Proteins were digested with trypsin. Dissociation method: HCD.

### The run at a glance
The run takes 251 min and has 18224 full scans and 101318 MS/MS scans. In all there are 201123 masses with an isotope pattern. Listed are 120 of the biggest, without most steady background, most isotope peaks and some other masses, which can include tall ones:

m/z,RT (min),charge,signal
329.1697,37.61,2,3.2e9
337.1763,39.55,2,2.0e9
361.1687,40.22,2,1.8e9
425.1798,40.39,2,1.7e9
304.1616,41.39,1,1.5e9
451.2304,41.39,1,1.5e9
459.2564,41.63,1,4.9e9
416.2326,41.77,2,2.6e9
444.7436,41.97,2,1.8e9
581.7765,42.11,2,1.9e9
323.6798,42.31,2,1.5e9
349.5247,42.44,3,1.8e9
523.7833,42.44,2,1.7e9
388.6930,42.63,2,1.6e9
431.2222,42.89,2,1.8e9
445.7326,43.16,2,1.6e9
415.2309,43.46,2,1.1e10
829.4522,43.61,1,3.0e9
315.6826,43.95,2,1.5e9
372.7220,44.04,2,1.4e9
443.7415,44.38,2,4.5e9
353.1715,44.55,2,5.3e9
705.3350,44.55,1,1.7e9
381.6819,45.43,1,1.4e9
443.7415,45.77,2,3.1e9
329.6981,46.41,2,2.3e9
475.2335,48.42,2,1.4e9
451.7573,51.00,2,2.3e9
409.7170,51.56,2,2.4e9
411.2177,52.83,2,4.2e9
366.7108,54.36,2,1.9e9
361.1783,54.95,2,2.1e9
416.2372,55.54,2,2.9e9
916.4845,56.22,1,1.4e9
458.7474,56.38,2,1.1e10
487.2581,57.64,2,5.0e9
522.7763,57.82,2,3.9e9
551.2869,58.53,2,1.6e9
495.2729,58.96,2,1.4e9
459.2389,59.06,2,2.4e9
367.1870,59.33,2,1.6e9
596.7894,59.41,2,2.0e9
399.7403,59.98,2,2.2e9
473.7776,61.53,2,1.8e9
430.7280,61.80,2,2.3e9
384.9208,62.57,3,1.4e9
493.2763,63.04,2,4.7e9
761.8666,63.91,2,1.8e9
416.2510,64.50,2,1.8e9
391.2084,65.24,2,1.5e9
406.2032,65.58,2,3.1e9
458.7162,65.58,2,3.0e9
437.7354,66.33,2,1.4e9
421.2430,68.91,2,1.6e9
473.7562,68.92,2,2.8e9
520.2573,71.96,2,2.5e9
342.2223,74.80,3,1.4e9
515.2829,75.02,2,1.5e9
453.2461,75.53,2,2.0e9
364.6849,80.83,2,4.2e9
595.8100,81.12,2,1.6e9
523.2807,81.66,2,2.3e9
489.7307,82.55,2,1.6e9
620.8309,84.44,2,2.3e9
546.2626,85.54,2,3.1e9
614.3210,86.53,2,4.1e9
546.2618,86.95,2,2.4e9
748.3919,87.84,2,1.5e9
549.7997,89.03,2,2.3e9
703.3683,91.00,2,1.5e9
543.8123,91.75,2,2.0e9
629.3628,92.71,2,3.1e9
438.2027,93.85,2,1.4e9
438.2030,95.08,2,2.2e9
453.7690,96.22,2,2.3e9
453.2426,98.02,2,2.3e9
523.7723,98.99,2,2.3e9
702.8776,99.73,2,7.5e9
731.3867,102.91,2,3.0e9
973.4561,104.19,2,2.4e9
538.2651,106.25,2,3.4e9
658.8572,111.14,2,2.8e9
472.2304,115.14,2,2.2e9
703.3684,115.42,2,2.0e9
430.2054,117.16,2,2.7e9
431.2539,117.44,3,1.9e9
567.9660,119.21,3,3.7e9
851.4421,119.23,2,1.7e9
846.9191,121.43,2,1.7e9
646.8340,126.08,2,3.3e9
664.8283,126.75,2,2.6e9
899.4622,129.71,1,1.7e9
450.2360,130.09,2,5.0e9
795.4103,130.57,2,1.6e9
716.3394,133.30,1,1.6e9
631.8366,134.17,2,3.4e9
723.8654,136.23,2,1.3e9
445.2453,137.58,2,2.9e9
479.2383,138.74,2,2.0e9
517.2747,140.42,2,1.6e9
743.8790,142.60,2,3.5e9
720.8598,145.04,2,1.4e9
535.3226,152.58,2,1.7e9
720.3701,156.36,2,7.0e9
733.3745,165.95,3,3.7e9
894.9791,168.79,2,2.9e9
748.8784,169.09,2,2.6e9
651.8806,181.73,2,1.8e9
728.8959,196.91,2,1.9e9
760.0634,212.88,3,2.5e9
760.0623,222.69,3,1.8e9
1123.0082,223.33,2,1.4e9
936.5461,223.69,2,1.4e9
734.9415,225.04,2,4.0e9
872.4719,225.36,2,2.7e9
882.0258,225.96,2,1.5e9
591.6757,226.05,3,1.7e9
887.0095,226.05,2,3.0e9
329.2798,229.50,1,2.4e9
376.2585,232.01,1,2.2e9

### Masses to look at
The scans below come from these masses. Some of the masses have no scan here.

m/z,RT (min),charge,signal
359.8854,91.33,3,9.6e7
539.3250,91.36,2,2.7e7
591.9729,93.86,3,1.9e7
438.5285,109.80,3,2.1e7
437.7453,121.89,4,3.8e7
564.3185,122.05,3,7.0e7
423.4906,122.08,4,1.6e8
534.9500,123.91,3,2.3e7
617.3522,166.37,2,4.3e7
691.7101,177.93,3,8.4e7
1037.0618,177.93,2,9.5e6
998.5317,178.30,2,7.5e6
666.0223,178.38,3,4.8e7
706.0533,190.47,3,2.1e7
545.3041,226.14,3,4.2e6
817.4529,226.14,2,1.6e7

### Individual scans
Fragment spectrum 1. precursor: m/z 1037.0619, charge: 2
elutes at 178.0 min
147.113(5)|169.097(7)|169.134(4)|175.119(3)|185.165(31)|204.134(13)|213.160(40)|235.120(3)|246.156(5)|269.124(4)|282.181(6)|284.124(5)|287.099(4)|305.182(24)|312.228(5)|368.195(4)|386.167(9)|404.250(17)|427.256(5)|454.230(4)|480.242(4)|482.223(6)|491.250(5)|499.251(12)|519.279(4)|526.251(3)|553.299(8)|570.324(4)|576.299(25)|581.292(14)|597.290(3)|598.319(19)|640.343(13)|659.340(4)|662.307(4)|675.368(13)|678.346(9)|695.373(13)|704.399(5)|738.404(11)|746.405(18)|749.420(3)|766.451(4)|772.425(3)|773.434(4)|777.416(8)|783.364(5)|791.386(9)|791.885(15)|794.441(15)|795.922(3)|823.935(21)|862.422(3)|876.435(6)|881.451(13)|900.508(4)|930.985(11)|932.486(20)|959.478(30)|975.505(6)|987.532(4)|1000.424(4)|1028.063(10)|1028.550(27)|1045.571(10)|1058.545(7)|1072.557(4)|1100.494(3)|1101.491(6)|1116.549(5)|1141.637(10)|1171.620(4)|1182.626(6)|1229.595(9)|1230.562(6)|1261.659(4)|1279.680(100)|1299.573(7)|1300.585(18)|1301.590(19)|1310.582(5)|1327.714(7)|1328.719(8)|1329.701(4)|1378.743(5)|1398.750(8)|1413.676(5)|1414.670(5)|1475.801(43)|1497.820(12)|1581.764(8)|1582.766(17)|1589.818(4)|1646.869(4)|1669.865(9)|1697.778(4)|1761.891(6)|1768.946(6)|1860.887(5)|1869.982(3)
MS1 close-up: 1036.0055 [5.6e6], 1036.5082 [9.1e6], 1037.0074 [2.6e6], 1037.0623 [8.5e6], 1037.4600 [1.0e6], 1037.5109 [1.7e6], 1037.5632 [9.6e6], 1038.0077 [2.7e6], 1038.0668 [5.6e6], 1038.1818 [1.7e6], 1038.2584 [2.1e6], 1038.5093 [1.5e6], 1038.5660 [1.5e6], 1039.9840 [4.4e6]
Marked peaks: 147.113 [y1], 204.134 [y2], 305.182 [y3], 404.250 [y4], 519.279 [y5], 576.299 [y6], 675.368 [y7], 746.405 [y8], 932.486 [y9], 1045.571 [y10], 1182.626 [y11], 1279.680 [y12], 640.343 [y12^2], 1378.743 [y13], 1475.801 [y14], 738.404 [y14^2], 930.985 [y18^2], 987.532 [y19^2], 213.160 [b2], 598.319 [b6], 695.373 [b7], 794.441 [b8], 1028.550 [b10], 1141.637 [b11], 1327.714 [b12], 1398.750 [b13], 1497.820 [b14], 749.420 [b14^2], 1669.865 [b16], 1768.946 [b17], 1869.982 [b18], 1261.659 [y12-H2O], 581.292 [b6-NH3], 678.346 [b7-NH3], 777.416 [b8-NH3], 185.165 [a2], 570.324 [a6], 766.451 [a8], 1028.063 [p-H2O^2], 235.120 [internal PH], 386.167 [internal ANGE[Methyl]], 1328.719 [b12 M+1]
Peptide candidates:
1. VLANGE[Methyl]PVPHLWAVGDVTGK | probable

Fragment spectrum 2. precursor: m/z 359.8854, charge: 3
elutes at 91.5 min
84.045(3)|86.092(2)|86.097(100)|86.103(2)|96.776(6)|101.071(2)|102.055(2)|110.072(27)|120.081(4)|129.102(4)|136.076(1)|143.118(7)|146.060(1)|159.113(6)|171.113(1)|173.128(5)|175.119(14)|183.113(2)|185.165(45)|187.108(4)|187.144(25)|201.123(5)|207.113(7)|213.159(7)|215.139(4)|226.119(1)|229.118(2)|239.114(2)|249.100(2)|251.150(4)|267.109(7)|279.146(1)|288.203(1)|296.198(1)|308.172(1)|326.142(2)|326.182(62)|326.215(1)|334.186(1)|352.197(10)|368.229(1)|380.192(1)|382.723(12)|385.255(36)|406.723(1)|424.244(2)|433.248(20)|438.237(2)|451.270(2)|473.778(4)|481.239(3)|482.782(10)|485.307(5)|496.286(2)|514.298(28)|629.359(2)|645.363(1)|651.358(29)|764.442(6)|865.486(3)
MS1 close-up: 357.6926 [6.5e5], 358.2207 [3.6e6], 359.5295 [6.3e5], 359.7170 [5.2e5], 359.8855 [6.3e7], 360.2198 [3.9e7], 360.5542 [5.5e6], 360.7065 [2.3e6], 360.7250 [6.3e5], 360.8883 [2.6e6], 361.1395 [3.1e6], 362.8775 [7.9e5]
Marked peaks: 175.119 [y1], 288.203 [y2], 385.255 [y3], 514.298 [y4], 651.358 [y5], 326.182 [y5^2], 764.442 [y6], 382.723 [y6^2], 865.486 [y7], 433.248 [y7^2], 482.782 [y8^2], 213.159 [b2], 368.229 [y3-NH3], 496.286 [y4-H2O], 424.244 [y7-H2O^2], 473.778 [y8-H2O^2], 296.198 [b3-H2O], 185.165 [a2], 173.128 [internal VT-CO], 183.113 [internal VT-H2O], 187.144 [internal TL-CO], 201.123 [internal VT], 215.139 [internal TL], 239.114 [internal HE-CO], 249.100 [internal HE-H2O], 251.150 [internal LH], 267.109 [internal HE], 334.186 [internal TLH-H2O], 352.197 [internal TLH], 380.192 [internal LHE], 451.270 [internal VTLH], 481.239 [internal TLHE], 84.045 [immonium E-H2O], 86.097 [immonium L/I], 102.055 [immonium E], 110.072 [immonium H]
Peptide candidates:
1. LVTLHEPIR | secure

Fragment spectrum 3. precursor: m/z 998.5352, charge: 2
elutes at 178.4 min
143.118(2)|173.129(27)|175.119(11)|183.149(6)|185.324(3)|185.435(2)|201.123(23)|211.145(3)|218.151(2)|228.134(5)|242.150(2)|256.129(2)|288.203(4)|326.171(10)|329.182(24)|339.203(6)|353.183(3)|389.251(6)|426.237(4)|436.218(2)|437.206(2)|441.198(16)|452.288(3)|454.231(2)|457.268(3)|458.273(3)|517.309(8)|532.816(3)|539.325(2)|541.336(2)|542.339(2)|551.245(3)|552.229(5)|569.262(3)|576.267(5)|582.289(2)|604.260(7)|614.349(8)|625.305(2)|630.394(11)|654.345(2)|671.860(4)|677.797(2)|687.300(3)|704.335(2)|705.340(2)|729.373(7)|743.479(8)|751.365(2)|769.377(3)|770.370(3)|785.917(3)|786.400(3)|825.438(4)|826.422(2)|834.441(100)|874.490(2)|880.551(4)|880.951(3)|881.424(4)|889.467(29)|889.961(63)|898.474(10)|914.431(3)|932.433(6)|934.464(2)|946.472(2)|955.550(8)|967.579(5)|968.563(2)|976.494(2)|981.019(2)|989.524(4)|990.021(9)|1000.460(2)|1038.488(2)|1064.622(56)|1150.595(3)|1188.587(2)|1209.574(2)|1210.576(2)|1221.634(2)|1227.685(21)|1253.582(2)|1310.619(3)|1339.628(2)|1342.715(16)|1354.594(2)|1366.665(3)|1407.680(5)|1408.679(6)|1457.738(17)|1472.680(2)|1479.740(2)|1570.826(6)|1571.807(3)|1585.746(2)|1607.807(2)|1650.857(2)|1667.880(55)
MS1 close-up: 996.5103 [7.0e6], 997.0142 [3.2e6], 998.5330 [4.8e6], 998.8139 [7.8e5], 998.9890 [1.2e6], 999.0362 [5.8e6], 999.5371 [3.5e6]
Marked peaks: 175.119 [y1], 288.203 [y2], 389.251 [y3], 517.309 [y4], 630.394 [y5], 743.479 [y6], 1064.622 [y9], 532.816 [y9^2], 1227.685 [y10], 614.349 [y10^2], 1342.715 [y11], 671.860 [y11^2], 1457.738 [y12], 729.373 [y12^2], 1570.826 [y13], 785.917 [y13^2], 1667.880 [y14], 834.441 [y14^2], 898.474 [y15^2], 201.123 [b2], 329.182 [b3], 426.237 [b4], 539.325 [b5], 654.345 [b6], 769.377 [b7], 932.433 [b8], 1253.582 [b11], 1366.665 [b12], 1479.740 [b13], 1607.807 [b14], 1650.857 [y14-NH3], 825.438 [y14-H2O^2], 889.467 [y15-H2O^2], 889.961 [y15-NH3^2], 751.365 [b7-H2O], 914.431 [b8-H2O], 173.129 [a2], 989.524 [p-H2O^2], 990.021 [p-NH3^2], 183.149 [internal PI-CO], 211.145 [internal PI], 228.134 [internal VQ], 242.150 [internal LQ], 326.171 [internal PID], 339.203 [internal QPI], 441.198 [internal PIDD], 454.231 [internal QPID], 604.260 [internal PIDDY]
Peptide candidates:
1. TVQPIDDYPSHLLQTLR | probable

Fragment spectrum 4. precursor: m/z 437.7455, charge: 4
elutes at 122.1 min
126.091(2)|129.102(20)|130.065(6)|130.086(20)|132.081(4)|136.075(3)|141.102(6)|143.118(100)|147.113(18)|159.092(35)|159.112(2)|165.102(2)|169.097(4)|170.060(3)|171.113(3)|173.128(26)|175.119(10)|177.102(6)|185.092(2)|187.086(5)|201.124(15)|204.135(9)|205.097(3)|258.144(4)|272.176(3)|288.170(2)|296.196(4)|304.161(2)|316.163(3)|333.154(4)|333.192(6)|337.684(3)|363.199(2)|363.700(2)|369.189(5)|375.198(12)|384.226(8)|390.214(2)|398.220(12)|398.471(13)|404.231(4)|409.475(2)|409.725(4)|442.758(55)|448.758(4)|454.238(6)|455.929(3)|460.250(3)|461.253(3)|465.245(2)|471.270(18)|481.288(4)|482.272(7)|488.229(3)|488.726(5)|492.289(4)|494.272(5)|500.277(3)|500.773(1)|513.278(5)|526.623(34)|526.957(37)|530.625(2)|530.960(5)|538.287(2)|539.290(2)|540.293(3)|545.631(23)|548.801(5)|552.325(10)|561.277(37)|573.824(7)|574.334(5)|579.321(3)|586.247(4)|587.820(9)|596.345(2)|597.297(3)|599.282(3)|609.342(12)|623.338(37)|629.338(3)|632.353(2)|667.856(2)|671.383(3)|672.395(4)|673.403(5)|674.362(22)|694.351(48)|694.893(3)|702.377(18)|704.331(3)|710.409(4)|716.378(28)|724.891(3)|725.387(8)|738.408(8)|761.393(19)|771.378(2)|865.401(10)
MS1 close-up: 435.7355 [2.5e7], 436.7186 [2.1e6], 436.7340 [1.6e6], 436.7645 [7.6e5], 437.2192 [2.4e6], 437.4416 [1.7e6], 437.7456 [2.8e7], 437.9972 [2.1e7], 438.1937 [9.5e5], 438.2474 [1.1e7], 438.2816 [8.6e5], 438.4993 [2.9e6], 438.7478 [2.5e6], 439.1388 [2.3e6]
Marked peaks: 147.113 [y1], 333.192 [y2], 404.231 [y3], 574.334 [y5], 671.383 [y6], 442.758 [y8^2], 500.277 [y9^2], 548.801 [y10^2], 455.929 [y12^3], 494.272 [y13^3], 526.623 [y14^3], 171.113 [b1], 539.290 [b4], 587.820 [b10^2], 623.338 [b11^2], 129.102 [y1-H2O], 130.086 [y1-NH3], 316.163 [y2-NH3], 143.118 [a1], 369.189 [internal PDR], 482.272 [internal PDRL], 579.321 [internal PDRLP], 694.351 [internal PDRLPD], 159.092 [immonium W], 526.957 [y14^3 M+1]
Peptide candidates:
1. [Carbamidomethyl]-IPDRLPDGRPAVAWK | favoured

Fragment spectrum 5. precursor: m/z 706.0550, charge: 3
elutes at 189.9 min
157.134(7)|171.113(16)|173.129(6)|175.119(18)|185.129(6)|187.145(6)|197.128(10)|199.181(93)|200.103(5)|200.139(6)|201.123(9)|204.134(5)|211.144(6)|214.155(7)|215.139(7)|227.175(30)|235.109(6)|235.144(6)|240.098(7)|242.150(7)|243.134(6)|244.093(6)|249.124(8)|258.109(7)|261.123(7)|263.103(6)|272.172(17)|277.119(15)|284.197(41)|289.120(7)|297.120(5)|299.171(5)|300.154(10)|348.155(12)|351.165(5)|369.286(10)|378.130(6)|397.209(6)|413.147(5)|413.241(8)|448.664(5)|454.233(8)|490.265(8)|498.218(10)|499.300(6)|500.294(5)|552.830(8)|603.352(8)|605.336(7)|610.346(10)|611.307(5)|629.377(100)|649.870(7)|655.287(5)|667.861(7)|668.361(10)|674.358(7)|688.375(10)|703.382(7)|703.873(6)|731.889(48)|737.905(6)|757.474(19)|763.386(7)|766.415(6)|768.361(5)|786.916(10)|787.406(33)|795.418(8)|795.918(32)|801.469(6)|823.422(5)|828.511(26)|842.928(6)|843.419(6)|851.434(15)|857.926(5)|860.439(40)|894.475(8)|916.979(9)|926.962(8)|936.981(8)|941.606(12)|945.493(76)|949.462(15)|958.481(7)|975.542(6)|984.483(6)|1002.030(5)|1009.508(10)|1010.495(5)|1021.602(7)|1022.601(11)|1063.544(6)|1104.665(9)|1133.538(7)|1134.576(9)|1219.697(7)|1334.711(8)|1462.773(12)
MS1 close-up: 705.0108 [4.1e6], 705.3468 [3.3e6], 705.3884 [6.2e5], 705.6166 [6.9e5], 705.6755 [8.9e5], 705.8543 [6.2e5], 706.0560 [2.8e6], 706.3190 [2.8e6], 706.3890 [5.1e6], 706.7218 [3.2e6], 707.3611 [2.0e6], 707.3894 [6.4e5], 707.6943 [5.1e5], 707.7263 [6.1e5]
Marked peaks: 175.119 [y1], 272.172 [y2], 629.377 [y5], 757.474 [y6], 828.511 [y7], 1104.665 [y9], 552.830 [y9^2], 610.346 [y10^2], 1334.711 [y11], 667.861 [y11^2], 703.382 [y12^2], 1462.773 [y13], 731.889 [y13^2], 795.918 [y14^2], 860.439 [y15^2], 916.979 [y16^2], 945.493 [y17^2], 1002.030 [y18^2], 668.361 [y18^3], 227.175 [b2], 284.197 [b3], 786.916 [y14-H2O^2], 787.406 [y14-NH3^2], 851.434 [y15-H2O^2], 936.981 [y17-NH3^2], 199.181 [a2], 157.134 [internal LA-CO], 171.113 [internal IG], 185.129 [internal LA], 200.139 [internal AK], 211.144 [internal LP], 215.139 [internal LE-CO], 240.098 [internal EQ-H2O], 243.134 [internal LE], 244.093 [internal GAD], 258.109 [internal EQ], 300.154 [internal GLE], 413.241 [internal IGLE]
Peptide candidates:
1. IIGLEQGADDYLAKPFLPR | secure

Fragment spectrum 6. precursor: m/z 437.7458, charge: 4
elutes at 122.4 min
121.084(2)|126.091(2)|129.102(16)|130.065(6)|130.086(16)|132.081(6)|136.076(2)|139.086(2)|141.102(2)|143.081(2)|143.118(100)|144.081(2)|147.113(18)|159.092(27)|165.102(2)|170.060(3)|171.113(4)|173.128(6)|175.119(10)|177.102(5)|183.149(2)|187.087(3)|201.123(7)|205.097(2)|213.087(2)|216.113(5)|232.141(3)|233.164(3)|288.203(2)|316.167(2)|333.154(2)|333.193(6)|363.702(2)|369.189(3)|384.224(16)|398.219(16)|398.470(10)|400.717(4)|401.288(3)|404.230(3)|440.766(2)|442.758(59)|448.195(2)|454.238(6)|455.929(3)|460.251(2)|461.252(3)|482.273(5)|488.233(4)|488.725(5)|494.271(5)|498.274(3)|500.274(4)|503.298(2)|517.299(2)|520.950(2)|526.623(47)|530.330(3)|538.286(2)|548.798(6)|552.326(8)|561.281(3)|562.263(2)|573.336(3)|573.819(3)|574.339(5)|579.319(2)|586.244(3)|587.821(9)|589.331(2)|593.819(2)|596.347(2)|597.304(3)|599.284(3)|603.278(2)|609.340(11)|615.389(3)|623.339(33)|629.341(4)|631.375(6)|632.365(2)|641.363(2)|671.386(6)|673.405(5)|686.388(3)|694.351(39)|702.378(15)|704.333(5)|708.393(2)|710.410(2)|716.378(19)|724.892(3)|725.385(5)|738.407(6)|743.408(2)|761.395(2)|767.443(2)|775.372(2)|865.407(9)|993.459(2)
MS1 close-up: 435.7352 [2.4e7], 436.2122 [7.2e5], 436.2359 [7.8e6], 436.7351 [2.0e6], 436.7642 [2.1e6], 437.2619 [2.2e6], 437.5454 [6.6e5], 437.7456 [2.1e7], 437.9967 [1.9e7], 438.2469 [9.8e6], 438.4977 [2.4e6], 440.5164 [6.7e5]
Marked peaks: 147.113 [y1], 333.193 [y2], 404.230 [y3], 503.298 [y4], 574.339 [y5], 671.386 [y6], 442.758 [y8^2], 500.274 [y9^2], 548.798 [y10^2], 455.929 [y12^3], 494.271 [y13^3], 526.623 [y14^3], 171.113 [b1], 587.821 [b10^2], 623.339 [b11^2], 708.393 [b13^2], 129.102 [y1-H2O], 130.086 [y1-NH3], 316.167 [y2-NH3], 143.118 [a1], 213.087 [internal PD], 369.189 [internal PDR], 482.273 [internal PDRL], 694.351 [internal PDRLPD], 159.092 [immonium W]
Peptide candidates:
1. [Carbamidomethyl]-IPDRLPDGRPAVAWK | favoured

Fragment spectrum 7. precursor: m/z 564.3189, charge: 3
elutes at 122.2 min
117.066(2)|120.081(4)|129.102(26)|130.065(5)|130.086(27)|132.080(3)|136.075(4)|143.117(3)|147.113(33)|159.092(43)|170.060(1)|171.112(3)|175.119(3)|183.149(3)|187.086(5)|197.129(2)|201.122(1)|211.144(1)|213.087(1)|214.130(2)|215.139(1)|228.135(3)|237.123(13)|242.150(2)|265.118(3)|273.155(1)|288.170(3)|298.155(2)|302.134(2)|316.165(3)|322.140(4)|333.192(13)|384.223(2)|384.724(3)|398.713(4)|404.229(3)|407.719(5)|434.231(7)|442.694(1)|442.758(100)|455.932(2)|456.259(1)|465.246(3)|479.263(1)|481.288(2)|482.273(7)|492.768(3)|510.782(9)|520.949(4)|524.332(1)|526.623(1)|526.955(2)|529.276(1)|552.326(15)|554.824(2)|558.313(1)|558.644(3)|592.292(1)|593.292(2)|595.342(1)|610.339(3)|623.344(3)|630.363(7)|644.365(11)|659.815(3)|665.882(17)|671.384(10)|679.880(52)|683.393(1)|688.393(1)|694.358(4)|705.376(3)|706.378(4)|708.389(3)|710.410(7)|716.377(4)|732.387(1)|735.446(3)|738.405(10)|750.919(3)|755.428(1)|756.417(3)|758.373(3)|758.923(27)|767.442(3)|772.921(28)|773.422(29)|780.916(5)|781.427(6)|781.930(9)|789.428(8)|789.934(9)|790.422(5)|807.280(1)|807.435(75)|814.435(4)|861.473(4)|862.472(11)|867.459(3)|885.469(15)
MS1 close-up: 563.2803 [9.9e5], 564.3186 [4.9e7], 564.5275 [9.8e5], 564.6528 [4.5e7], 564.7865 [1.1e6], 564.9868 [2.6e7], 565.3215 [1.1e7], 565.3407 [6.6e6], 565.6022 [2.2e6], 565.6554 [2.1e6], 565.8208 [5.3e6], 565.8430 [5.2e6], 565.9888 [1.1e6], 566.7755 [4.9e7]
Marked peaks: 147.113 [y1], 333.192 [y2], 404.229 [y3], 671.384 [y6], 442.758 [y8^2], 683.393 [y12^2], 455.932 [y12^3], 789.428 [y14^2], 526.623 [y14^3], 211.144 [b2], 482.273 [b4], 807.435 [b7], 510.782 [b9^2], 644.365 [b12^2], 679.880 [b13^2], 772.921 [b14^2], 129.102 [y1-H2O], 130.086 [y1-NH3], 316.165 [y2-NH3], 732.387 [y13-NH3^2], 780.916 [y14-NH3^2], 465.246 [b4-NH3], 183.149 [a2], 558.313 [p-H2O^3], 558.644 [p-NH3^3], 143.117 [internal AV-CO], 171.112 [internal AV], 213.087 [internal PD], 214.130 [internal GR], 242.150 [internal AVA], 159.092 [immonium W], 526.955 [y14^3 M+1], 773.422 [b14^2 M+1], 789.934 [y14^2 M+1]
Peptide candidates:
1. IPDRLPDGRPAVAWK | secure

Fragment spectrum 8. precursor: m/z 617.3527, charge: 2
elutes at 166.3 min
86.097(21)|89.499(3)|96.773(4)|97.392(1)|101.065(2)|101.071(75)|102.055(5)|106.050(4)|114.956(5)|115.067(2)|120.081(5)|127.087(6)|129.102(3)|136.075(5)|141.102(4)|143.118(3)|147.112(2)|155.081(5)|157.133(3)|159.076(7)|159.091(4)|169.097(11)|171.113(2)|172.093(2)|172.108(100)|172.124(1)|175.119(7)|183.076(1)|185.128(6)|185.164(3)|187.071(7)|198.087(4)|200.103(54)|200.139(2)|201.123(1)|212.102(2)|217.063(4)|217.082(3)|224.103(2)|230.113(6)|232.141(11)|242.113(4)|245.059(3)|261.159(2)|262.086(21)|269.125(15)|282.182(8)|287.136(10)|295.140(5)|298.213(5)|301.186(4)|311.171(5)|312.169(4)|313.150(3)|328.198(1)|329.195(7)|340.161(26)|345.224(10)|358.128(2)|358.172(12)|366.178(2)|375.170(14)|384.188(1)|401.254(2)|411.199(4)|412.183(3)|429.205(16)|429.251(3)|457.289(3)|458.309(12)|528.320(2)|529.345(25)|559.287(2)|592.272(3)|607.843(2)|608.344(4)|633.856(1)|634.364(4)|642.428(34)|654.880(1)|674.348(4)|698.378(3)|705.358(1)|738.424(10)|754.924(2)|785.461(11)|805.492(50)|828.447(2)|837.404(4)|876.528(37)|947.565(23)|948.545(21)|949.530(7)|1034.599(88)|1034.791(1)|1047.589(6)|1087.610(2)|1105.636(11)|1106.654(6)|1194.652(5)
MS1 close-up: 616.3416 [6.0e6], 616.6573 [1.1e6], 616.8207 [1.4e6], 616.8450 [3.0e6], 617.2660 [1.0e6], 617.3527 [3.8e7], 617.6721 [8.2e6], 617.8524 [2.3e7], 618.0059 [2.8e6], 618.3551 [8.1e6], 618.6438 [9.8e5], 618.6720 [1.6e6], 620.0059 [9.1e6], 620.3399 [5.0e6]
Marked peaks: 175.119 [y1], 232.141 [y2], 345.224 [y3], 458.309 [y4], 529.345 [y5], 642.428 [y6], 805.492 [y7], 876.528 [y8], 947.565 [y9], 1034.599 [y10], 1105.636 [y11], 200.103 [b2], 287.136 [b3], 358.172 [b4], 429.205 [b5], 592.272 [b6], 705.358 [b7], 328.198 [y3-NH3], 269.125 [b3-H2O], 340.161 [b4-H2O], 411.199 [b5-H2O], 101.071 [a1], 172.108 [a2], 608.344 [p-H2O^2], 143.118 [internal LG-CO], 157.133 [internal LA-CO], 159.076 [internal AS], 171.113 [internal LG], 185.128 [internal LA], 212.102 [internal ASA-H2O], 230.113 [internal ASA], 298.213 [internal LAL], 86.097 [immonium L/I], 136.075 [immonium Y]
Peptide candidates:
1. [Carbamidomethyl]-AASAAYLALLGR | favoured

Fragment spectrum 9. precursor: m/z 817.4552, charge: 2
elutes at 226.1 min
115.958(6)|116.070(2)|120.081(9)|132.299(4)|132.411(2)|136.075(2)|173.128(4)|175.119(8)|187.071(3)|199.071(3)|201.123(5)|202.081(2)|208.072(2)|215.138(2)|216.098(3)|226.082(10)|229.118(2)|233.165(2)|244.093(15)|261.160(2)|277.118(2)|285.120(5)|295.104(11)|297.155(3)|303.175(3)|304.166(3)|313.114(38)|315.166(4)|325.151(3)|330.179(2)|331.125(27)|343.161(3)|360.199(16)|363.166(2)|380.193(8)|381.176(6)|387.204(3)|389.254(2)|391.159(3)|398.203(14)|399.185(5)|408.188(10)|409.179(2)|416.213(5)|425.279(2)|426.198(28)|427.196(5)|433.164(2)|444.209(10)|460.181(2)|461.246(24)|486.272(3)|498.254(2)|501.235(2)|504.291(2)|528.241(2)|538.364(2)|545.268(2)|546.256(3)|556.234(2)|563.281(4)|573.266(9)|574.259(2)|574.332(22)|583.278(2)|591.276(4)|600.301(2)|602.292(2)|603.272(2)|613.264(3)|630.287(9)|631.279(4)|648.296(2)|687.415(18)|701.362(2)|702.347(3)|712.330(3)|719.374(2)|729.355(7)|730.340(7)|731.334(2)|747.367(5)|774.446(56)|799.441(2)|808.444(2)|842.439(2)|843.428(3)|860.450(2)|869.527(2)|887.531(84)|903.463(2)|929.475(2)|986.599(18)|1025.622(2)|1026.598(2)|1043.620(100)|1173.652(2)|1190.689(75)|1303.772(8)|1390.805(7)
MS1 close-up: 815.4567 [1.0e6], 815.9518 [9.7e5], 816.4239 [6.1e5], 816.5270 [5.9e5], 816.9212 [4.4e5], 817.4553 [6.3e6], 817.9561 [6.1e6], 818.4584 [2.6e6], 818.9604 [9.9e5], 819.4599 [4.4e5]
Marked peaks: 175.119 [y1], 303.175 [y2], 360.199 [y3], 461.246 [y4], 574.332 [y5], 687.415 [y6], 774.446 [y7], 887.531 [y8], 986.599 [y9], 1043.620 [y10], 1190.689 [y11], 1303.772 [y12], 1390.805 [y13], 244.093 [b2], 331.125 [b3], 444.209 [b4], 591.276 [b5], 648.296 [b6], 747.367 [b7], 860.450 [b8], 1173.652 [b11], 869.527 [y8-H2O], 1026.598 [y10-NH3], 226.082 [b2-H2O], 313.114 [b3-H2O], 426.198 [b4-H2O], 573.266 [b5-H2O], 630.287 [b6-H2O], 729.355 [b7-H2O], 730.340 [b7-NH3], 842.439 [b8-H2O], 843.428 [b8-NH3], 929.475 [b9-H2O], 216.098 [a2], 416.213 [a4], 563.281 [a5], 719.374 [a7], 808.444 [p-H2O^2], 173.128 [internal SL-CO], 201.123 [internal SL], 202.081 [internal NS], 215.138 [internal LT], 233.165 [internal LF-CO], 261.160 [internal LF], 297.155 [internal NSL-H2O], 304.166 [internal FGV], 315.166 [internal NSL], 120.081 [immonium F]
Peptide candidates:
1. ENSLFGVLSLLTGQR | probable

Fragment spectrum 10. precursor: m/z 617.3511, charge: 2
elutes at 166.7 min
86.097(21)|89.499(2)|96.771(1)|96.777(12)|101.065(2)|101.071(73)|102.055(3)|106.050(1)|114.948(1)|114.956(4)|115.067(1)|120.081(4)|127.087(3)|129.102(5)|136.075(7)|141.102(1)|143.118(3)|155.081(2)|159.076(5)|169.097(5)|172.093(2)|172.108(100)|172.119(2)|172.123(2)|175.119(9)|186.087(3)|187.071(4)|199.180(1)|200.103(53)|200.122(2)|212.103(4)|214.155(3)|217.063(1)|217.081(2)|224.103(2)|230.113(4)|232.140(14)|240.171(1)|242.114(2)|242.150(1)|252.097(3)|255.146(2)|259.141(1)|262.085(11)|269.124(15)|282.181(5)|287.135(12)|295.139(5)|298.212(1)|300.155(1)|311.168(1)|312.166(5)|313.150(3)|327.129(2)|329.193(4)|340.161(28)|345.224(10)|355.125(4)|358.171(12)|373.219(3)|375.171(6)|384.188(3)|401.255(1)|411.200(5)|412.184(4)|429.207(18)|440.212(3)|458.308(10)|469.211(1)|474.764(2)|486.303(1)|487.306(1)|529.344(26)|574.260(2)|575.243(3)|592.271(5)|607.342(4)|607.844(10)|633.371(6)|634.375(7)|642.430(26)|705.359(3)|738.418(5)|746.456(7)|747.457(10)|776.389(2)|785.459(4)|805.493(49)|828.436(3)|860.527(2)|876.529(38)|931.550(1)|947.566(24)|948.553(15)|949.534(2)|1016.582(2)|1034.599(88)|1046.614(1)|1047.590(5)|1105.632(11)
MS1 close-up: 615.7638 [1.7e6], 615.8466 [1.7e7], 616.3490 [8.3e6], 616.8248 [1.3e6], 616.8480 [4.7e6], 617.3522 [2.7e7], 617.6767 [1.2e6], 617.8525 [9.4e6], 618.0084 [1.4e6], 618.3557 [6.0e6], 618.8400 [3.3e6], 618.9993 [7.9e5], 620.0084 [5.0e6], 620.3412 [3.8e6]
Marked peaks: 175.119 [y1], 232.140 [y2], 345.224 [y3], 458.308 [y4], 529.344 [y5], 642.430 [y6], 805.493 [y7], 876.529 [y8], 947.566 [y9], 1034.599 [y10], 1105.632 [y11], 200.103 [b2], 287.135 [b3], 358.171 [b4], 429.207 [b5], 592.271 [b6], 705.359 [b7], 776.389 [b8], 1016.582 [y10-H2O], 269.124 [b3-H2O], 340.161 [b4-H2O], 411.200 [b5-H2O], 574.260 [b6-H2O], 101.071 [a1], 172.108 [a2], 259.141 [a3], 159.076 [internal AS], 212.103 [internal ASA-H2O], 230.113 [internal ASA], 298.212 [internal LAL], 86.097 [immonium L/I], 136.075 [immonium Y]
Peptide candidates:
1. [Carbamidomethyl]-AASAAYLALLGR | uncertain

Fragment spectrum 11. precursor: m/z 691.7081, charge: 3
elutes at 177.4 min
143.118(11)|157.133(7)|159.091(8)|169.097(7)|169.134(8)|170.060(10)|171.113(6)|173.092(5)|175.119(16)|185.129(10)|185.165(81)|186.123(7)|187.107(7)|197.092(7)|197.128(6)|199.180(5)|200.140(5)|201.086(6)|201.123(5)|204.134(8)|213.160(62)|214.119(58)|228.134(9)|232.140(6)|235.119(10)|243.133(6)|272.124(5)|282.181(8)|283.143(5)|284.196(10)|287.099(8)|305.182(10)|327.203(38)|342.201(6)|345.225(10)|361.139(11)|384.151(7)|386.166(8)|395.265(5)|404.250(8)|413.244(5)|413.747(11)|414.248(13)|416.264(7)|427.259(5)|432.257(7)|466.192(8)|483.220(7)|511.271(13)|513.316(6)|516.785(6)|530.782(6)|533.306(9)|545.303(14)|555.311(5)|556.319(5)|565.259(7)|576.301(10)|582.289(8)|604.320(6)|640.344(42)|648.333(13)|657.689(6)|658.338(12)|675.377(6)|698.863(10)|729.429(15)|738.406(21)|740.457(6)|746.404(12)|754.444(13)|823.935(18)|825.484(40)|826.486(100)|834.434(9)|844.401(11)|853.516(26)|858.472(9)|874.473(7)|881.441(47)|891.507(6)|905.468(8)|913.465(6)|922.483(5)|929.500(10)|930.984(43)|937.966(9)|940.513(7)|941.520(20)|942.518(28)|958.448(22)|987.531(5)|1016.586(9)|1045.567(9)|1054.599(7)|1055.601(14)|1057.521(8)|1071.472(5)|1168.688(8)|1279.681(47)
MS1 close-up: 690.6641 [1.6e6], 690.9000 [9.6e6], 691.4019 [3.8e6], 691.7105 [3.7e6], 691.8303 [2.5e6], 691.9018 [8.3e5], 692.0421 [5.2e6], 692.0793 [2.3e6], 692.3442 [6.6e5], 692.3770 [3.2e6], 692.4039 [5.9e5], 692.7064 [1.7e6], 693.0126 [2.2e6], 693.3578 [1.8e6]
The same neutral mass as scan 1, in a different charge state. Shared peaks include scan 1's y6, y8, y10, y12, y12^2, y14^2, y18^2 and y19^2.
Marked peaks: 204.134 [y2], 305.182 [y3], 404.250 [y4], 576.301 [y6], 746.404 [y8], 1045.567 [y10], 1279.681 [y12], 640.344 [y12^2], 738.406 [y14^2], 930.984 [y18^2], 987.531 [y19^2], 213.160 [b2], 284.196 [b3], 186.123 [y2-H2O], 187.107 [y2-NH3], 658.338 [y7-NH3], 874.473 [b9-NH3], 185.165 [a2], 228.134 [internal AVG], 272.124 [internal VGD], 386.166 [internal ANGE[Methyl]], 159.091 [immonium W]
Peptide candidates:
1. VLANGE[Methyl]PVPHLWAVGDVTGK | probable

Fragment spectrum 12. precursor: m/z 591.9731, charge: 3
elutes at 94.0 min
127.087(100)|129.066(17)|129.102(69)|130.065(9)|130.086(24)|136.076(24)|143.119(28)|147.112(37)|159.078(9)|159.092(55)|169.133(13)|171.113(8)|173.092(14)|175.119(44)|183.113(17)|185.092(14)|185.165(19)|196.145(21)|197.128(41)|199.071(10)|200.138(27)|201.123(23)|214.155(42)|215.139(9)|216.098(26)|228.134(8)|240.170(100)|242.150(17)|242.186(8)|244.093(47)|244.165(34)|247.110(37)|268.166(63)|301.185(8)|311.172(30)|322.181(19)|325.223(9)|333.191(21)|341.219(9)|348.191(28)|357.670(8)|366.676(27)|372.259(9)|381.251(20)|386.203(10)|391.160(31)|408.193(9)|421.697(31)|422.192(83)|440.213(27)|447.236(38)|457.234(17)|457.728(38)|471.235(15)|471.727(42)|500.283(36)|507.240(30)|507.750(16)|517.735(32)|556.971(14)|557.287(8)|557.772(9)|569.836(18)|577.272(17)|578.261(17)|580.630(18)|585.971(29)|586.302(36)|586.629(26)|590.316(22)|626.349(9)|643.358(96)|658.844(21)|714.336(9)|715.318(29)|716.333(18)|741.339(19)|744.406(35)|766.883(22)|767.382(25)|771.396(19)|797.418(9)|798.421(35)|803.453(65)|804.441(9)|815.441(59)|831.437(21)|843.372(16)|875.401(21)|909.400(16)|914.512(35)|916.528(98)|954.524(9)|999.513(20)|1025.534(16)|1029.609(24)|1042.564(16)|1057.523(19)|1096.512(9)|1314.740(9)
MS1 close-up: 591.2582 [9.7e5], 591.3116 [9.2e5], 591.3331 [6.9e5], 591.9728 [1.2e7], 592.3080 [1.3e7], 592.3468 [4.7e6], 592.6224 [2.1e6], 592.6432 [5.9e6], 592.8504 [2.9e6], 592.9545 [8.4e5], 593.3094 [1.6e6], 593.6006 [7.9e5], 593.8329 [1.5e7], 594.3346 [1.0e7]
Marked peaks: 147.112 [y1], 333.191 [y2], 447.236 [y3], 643.358 [y5], 322.181 [y5^2], 744.406 [y6], 815.441 [y7], 914.512 [y8], 1042.564 [y9], 590.316 [y10^2], 658.844 [y11^2], 766.883 [y13^2], 242.150 [b2], 366.676 [b6^2], 129.102 [y1-H2O], 130.086 [y1-NH3], 797.418 [y7-H2O], 798.421 [y7-NH3], 1025.534 [y9-NH3], 440.213 [b4-H2O], 577.272 [b5-H2O], 578.261 [b5-NH3], 714.336 [b6-H2O], 715.318 [b6-NH3], 357.670 [b6-H2O^2], 843.372 [b7-NH3], 421.697 [b7-H2O^2], 422.192 [b7-NH3^2], 471.235 [b8-H2O^2], 471.727 [b8-NH3^2], 507.240 [b9-NH3^2], 557.772 [b10-NH3^2], 214.155 [a2], 585.971 [p-H2O^3], 586.302 [p-NH3^3], 311.172 [internal PVN], 159.092 [immonium W], 767.382 [y13^2 M+1]
Peptide candidates:
1. QLTDHHQVATPVNWK | secure

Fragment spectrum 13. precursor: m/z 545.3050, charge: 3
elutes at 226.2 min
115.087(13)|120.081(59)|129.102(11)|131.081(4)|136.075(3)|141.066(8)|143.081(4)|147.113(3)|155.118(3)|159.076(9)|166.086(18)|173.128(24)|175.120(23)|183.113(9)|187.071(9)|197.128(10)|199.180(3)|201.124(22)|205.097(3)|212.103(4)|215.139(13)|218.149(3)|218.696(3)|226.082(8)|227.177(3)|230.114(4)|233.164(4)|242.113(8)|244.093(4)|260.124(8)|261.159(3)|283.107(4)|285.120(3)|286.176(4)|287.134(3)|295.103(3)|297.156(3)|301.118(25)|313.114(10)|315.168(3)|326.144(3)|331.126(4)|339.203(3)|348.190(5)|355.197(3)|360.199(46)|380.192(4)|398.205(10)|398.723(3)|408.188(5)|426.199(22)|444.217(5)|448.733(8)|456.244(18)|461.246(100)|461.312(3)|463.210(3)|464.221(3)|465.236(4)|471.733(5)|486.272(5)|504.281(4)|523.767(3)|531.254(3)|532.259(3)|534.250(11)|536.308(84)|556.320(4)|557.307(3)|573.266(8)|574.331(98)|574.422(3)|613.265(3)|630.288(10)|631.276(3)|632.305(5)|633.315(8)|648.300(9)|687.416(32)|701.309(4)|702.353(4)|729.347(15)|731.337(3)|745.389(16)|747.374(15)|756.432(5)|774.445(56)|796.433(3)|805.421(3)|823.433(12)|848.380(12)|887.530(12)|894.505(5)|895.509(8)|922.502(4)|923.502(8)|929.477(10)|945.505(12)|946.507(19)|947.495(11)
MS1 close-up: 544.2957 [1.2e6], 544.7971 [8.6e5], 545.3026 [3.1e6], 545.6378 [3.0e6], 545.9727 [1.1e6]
The same neutral mass as scan 9, at another charge and at about the same time. Shared peaks include that scan's b7, y1, y3, y4, y5, y6, y7 and y8.
Marked peaks: 175.120 [y1], 360.199 [y3], 461.246 [y4], 574.331 [y5], 687.416 [y6], 774.445 [y7], 887.530 [y8], 244.093 [b2], 331.126 [b3], 444.217 [b4], 648.300 [b6], 747.374 [b7], 947.495 [b9], 556.320 [y5-H2O], 557.307 [y5-NH3], 756.432 [y7-H2O], 226.082 [b2-H2O], 313.114 [b3-H2O], 426.199 [b4-H2O], 573.266 [b5-H2O], 630.288 [b6-H2O], 631.276 [b6-NH3], 729.347 [b7-H2O], 929.477 [b9-H2O], 131.081 [internal TG-CO], 141.066 [internal TG-H2O], 159.076 [internal TG], 173.128 [internal SL-CO], 183.113 [internal SL-H2O], 197.128 [internal LT-H2O], 199.180 [internal LL-CO], 201.124 [internal SL], 205.097 [internal FG], 215.139 [internal LT], 227.177 [internal LL], 233.164 [internal LF-CO], 261.159 [internal LF], 287.134 [internal TGQ], 297.156 [internal NSL-H2O], 315.168 [internal NSL], 348.190 [internal SLF], 120.081 [immonium F]
Peptide candidates:
1. ENSLFGVLSLLTGQR | probable

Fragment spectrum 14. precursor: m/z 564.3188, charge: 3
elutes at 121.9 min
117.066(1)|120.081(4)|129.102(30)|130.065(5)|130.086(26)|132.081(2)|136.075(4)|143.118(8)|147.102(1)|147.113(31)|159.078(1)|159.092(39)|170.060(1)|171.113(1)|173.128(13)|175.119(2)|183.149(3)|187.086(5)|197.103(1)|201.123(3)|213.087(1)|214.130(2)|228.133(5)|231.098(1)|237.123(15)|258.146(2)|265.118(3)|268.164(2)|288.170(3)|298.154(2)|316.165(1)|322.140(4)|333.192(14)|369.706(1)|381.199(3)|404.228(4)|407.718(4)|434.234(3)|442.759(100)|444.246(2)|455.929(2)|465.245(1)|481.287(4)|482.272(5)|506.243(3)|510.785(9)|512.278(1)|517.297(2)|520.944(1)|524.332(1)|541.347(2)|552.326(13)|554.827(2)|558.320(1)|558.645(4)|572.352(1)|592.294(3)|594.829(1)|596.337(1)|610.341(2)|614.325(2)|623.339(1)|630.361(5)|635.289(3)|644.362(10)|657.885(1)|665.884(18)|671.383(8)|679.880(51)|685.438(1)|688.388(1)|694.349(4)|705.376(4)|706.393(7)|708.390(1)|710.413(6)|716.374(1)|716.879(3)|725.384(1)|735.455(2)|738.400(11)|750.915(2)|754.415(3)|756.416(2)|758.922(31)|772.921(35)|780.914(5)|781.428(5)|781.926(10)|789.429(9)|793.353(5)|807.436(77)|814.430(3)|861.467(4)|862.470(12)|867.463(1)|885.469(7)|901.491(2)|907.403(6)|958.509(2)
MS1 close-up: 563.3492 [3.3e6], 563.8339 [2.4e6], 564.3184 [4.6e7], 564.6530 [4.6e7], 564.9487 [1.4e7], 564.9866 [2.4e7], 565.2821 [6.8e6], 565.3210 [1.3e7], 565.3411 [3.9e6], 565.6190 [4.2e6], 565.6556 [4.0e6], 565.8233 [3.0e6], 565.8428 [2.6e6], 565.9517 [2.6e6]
The same precursor as scan 7 and at about the same time. Recurring here: that scan's b14^2, y1, y2, y3, y6, y8^2, y12^3 and y14^2.
Marked peaks: 147.113 [y1], 333.192 [y2], 404.228 [y3], 671.383 [y6], 442.759 [y8^2], 455.929 [y12^3], 789.429 [y14^2], 482.272 [b4], 807.436 [b7], 510.785 [b9^2], 594.829 [b11^2], 644.362 [b12^2], 679.880 [b13^2], 772.921 [b14^2], 129.102 [y1-H2O], 130.086 [y1-NH3], 316.165 [y2-NH3], 596.337 [y11-H2O^2], 780.914 [y14-NH3^2], 465.245 [b4-NH3], 183.149 [a2], 558.645 [p-NH3^3], 143.118 [internal AV-CO], 171.113 [internal AV], 213.087 [internal PD], 214.130 [internal GR], 268.164 [internal PAV], 694.349 [internal PDRLPD], 159.092 [immonium W]
Peptide candidates:
1. IPDRLPDGRPAVAWK | secure

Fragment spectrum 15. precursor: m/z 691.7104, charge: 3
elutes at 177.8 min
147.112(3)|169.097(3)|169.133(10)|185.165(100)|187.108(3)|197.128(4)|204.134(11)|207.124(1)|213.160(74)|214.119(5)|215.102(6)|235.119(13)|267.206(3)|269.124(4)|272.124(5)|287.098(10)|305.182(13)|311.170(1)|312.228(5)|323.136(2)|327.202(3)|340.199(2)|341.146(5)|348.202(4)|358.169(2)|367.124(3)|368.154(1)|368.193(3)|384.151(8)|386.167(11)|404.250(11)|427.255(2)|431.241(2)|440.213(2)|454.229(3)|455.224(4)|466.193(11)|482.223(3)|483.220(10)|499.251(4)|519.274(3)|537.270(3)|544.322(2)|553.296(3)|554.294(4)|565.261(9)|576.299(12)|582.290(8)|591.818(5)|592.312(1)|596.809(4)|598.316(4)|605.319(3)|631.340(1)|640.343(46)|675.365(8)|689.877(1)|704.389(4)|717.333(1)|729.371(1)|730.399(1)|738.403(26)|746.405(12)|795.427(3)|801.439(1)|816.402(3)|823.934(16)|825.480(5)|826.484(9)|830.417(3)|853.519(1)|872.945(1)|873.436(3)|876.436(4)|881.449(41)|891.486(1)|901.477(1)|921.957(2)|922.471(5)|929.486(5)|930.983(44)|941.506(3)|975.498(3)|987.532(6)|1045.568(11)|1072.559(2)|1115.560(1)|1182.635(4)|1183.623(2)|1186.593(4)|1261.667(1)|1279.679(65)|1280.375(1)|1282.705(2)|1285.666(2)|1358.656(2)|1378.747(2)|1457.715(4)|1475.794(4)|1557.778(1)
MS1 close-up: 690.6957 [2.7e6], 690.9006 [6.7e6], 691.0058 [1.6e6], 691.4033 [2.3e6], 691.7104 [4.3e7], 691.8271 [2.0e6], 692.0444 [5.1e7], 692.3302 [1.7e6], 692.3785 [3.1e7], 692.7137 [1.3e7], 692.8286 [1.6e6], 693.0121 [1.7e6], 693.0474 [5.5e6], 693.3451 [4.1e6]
Same neutral mass as scan 1, at another charge and at about the same time. Shared peaks include that scan's y11, y12, y12^2, y13, y14, y14^2, y18^2 and y19^2.
Marked peaks: 147.112 [y1], 204.134 [y2], 305.182 [y3], 404.250 [y4], 519.274 [y5], 576.299 [y6], 675.365 [y7], 746.405 [y8], 1045.568 [y10], 1182.635 [y11], 591.818 [y11^2], 1279.679 [y12], 640.343 [y12^2], 1378.747 [y13], 689.877 [y13^2], 1475.794 [y14], 738.403 [y14^2], 930.983 [y18^2], 987.532 [y19^2], 213.160 [b2], 598.316 [b6], 891.486 [b9], 187.108 [y2-NH3], 729.371 [y8-NH3], 1261.667 [y12-H2O], 631.340 [y12-H2O^2], 922.471 [y18-NH3^2], 185.165 [a2], 169.133 [internal PV-CO], 197.128 [internal PV], 207.124 [internal PH-CO], 215.102 [internal DV], 235.119 [internal PH], 272.124 [internal VGD], 348.202 [internal PHL], 386.167 [internal ANGE[Methyl]], 431.241 [internal PVPH], 544.322 [internal PVPHL], 605.319 [internal PHLWA], 704.389 [internal PHLWAV], 730.399 [internal PVPHLW]
Peptide candidates:
1. VLANGE[Methyl]PVPHLWAVGDVTGK | probable

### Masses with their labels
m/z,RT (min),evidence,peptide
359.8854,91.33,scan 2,LVTLHEPIR
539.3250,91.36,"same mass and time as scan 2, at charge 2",LVTLHEPIR
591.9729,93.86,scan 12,QLTDHHQVATPVNWK
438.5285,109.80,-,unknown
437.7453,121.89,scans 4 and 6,[Carbamidomethyl]-IPDRLPDGRPAVAWK (uncertain)
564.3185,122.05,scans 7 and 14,IPDRLPDGRPAVAWK
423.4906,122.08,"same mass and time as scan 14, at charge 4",IPDRLPDGRPAVAWK
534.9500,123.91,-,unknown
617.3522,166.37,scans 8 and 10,[Carbamidomethyl]-AASAAYLALLGR (uncertain)
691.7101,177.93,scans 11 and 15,VLANGE[Methyl]PVPHLWAVGDVTGK
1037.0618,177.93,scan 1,VLANGE[Methyl]PVPHLWAVGDVTGK
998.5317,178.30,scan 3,TVQPIDDYPSHLLQTLR
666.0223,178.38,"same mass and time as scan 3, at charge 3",TVQPIDDYPSHLLQTLR
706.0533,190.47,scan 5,IIGLEQGADDYLAKPFLPR
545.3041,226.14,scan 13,ENSLFGVLSLLTGQR
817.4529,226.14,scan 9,ENSLFGVLSLLTGQR